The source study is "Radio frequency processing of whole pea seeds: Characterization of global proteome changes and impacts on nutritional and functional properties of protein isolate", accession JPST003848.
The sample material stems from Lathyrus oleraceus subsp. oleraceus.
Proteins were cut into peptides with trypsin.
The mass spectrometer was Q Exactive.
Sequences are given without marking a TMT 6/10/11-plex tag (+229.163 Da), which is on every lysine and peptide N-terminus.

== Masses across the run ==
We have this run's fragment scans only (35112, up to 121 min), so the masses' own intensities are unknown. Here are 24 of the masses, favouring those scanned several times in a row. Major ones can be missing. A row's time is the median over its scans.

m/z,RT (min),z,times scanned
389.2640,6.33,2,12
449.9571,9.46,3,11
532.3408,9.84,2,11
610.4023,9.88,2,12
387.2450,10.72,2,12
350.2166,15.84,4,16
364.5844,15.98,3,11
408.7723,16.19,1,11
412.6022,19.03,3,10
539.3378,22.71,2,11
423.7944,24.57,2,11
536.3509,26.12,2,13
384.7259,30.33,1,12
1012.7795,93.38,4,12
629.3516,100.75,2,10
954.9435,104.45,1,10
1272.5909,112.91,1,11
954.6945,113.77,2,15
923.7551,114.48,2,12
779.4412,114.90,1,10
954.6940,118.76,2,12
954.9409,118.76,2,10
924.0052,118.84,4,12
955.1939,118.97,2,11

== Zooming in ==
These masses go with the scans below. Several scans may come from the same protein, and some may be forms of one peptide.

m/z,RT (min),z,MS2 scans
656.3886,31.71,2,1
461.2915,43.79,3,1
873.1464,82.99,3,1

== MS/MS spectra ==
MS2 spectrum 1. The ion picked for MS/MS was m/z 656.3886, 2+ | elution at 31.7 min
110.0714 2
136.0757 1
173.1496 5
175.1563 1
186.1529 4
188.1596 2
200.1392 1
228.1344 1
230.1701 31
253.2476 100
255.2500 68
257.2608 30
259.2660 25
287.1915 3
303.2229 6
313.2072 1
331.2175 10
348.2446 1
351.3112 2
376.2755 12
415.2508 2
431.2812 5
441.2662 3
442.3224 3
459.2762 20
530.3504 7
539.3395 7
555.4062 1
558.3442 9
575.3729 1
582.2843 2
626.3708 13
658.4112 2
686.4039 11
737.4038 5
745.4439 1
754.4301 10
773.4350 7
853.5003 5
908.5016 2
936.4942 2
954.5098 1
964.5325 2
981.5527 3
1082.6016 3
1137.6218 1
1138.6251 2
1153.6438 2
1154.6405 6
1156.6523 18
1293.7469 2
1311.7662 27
ID: TQVAYGSK [60%] / TQVAGYSK [30%]
Protein: Sedoheptulose-1,7-bisphosphatase, chloroplastic (KIW84_053711, A0A9D4WVP7), if the peptide is right
Explained peaks for the leading candidate: immonium Y at 136.0757, whole tag at 230.1701, a1 at 303.2229, b1 at 331.2175, y1 at 376.2755, a2 at 431.2812, b2-H2O at 441.2662, b2 at 459.2762, a3 at 530.3504, b3 at 558.3442, y5-NH3 at 737.4038, y5 at 754.4301, y6 at 853.5003, a7 at 908.5016, b7 at 936.4942, y7-NH3 at 964.5325, y7 at 981.5527, parent at 1311.7662

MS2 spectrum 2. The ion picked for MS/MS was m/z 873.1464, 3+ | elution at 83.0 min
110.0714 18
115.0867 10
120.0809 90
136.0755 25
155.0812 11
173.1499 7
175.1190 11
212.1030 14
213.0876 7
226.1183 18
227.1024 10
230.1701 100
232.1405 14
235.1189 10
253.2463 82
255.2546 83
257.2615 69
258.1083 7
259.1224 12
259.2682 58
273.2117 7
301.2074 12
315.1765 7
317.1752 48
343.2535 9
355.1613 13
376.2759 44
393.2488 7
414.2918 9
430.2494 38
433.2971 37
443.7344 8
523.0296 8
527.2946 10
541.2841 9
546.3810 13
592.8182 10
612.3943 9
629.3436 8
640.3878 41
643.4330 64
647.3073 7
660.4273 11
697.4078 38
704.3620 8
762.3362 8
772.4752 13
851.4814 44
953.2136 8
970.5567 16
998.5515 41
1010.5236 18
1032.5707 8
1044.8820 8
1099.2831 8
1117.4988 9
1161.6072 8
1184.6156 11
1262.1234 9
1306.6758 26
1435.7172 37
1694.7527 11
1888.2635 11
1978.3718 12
ID: AEPLGPGFWVGVQYDEPLGK [90%]
Protein: CAP-Gly domain-containing protein (KIW84_062703, A0A9D4W742)
Explained peaks: immonium F at 120.0809, immonium Y at 136.0755, GPG internal at 212.1030, whole tag at 230.1701, a1 at 273.2117, b1 at 301.2074, y1 at 376.2759, b2 at 430.2494, y2 at 433.2971, y3 at 546.3810, a4 at 612.3943, b4 at 640.3878, y4 at 643.4330, b5 at 697.4078, y5 at 772.4752, b7 at 851.4814, a8 at 970.5567, b8 at 998.5515, y8-NH3 at 1161.6072

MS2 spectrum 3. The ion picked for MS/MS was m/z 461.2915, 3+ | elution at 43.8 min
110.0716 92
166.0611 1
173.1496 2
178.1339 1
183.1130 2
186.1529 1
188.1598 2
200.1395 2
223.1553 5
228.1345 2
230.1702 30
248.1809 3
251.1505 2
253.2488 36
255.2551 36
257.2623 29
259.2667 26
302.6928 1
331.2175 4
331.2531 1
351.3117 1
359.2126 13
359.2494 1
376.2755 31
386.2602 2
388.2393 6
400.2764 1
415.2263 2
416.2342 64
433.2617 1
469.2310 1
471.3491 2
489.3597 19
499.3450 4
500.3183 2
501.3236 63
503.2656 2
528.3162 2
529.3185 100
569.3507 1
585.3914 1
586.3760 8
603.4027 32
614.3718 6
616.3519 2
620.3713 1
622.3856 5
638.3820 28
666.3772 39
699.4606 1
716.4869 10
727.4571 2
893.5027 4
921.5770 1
ID: EGIHINLK [99%]
Protein: Carboxypeptidase (KIW84_064906, A0A9D4WDI8)
Explained peaks: immonium H at 110.0716, IN-CO internal at 200.1395, IH-CO internal at 223.1553, IN internal at 228.1345, whole tag at 230.1702, IH internal at 251.1505, a1 at 331.2175, b1 at 359.2126, y1-NH3 at 359.2494, y1 at 376.2755, a2 at 388.2393, b2 at 416.2342, y2-H2O at 471.3491, y2 at 489.3597, a3 at 501.3236, b3 at 529.3185, y3-H2O at 585.3914, y3-NH3 at 586.3760, y3 at 603.4027, a4 at 638.3820, b4 at 666.3772, y4-NH3 at 699.4606, y4 at 716.4869, b6 at 893.5027

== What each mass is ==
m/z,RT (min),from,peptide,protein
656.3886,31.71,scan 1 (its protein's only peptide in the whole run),TQVAYGSK (uncertain),"Sedoheptulose-1,7-bisphosphatase, chloroplastic (A0A9D4WVP7), if the peptide is right (rests on one peptide)"
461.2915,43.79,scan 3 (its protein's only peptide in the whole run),EGIHINLK,Carboxypeptidase (A0A9D4WDI8) (rests on one peptide)
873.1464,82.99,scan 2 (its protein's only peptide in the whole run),AEPLGPGFWVGVQYDEPLGK,CAP-Gly domain-containing protein (A0A9D4W742) (rests on one peptide)